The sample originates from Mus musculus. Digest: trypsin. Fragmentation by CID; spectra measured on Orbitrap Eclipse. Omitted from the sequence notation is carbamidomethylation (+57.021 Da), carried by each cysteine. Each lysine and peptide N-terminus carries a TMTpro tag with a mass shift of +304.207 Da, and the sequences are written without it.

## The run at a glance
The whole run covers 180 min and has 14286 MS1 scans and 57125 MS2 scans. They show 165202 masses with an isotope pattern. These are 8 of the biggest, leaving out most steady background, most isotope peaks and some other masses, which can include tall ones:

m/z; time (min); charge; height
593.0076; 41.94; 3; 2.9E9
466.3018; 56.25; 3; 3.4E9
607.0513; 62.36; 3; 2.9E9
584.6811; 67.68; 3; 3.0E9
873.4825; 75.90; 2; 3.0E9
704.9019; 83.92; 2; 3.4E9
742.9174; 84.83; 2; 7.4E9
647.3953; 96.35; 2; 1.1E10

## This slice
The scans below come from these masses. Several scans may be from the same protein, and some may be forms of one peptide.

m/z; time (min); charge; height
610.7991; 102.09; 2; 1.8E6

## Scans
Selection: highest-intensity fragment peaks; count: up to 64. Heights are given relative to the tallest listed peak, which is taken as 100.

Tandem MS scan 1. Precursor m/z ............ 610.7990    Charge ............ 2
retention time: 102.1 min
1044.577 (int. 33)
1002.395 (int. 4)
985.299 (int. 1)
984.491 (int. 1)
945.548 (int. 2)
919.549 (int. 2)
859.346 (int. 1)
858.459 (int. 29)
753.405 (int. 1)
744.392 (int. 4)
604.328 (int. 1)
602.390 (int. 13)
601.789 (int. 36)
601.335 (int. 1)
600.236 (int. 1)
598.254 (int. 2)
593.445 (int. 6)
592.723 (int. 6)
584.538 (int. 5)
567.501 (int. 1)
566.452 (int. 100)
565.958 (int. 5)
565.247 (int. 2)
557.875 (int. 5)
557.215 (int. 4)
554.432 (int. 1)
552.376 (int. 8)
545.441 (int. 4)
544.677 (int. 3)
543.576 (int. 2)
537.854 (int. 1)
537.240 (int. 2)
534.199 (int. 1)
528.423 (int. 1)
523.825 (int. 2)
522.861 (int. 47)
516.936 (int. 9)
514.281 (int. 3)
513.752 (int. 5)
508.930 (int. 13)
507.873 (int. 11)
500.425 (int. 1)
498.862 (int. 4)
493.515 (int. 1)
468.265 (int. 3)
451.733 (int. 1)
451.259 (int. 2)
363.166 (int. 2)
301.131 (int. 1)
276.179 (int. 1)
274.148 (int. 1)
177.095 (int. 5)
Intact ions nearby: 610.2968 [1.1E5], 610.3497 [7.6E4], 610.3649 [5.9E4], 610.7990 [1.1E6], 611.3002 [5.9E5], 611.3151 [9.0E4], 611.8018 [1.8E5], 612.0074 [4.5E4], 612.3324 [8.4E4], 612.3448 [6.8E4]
Candidates, best first:
1. YFENWSA (0.45)
Protein: Cytochrome c oxidase subunit 2 (Mtco2, P00405), if the peptide is right
Peak assignments: 363.17 (y3); 468.27 (b1); 744.39 (b3); 858.46 (b4); 601.79 (prec-H2O(2+))

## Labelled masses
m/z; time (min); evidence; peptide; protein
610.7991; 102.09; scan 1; YFENWSA (only a guess); Mtco2, if the peptide is right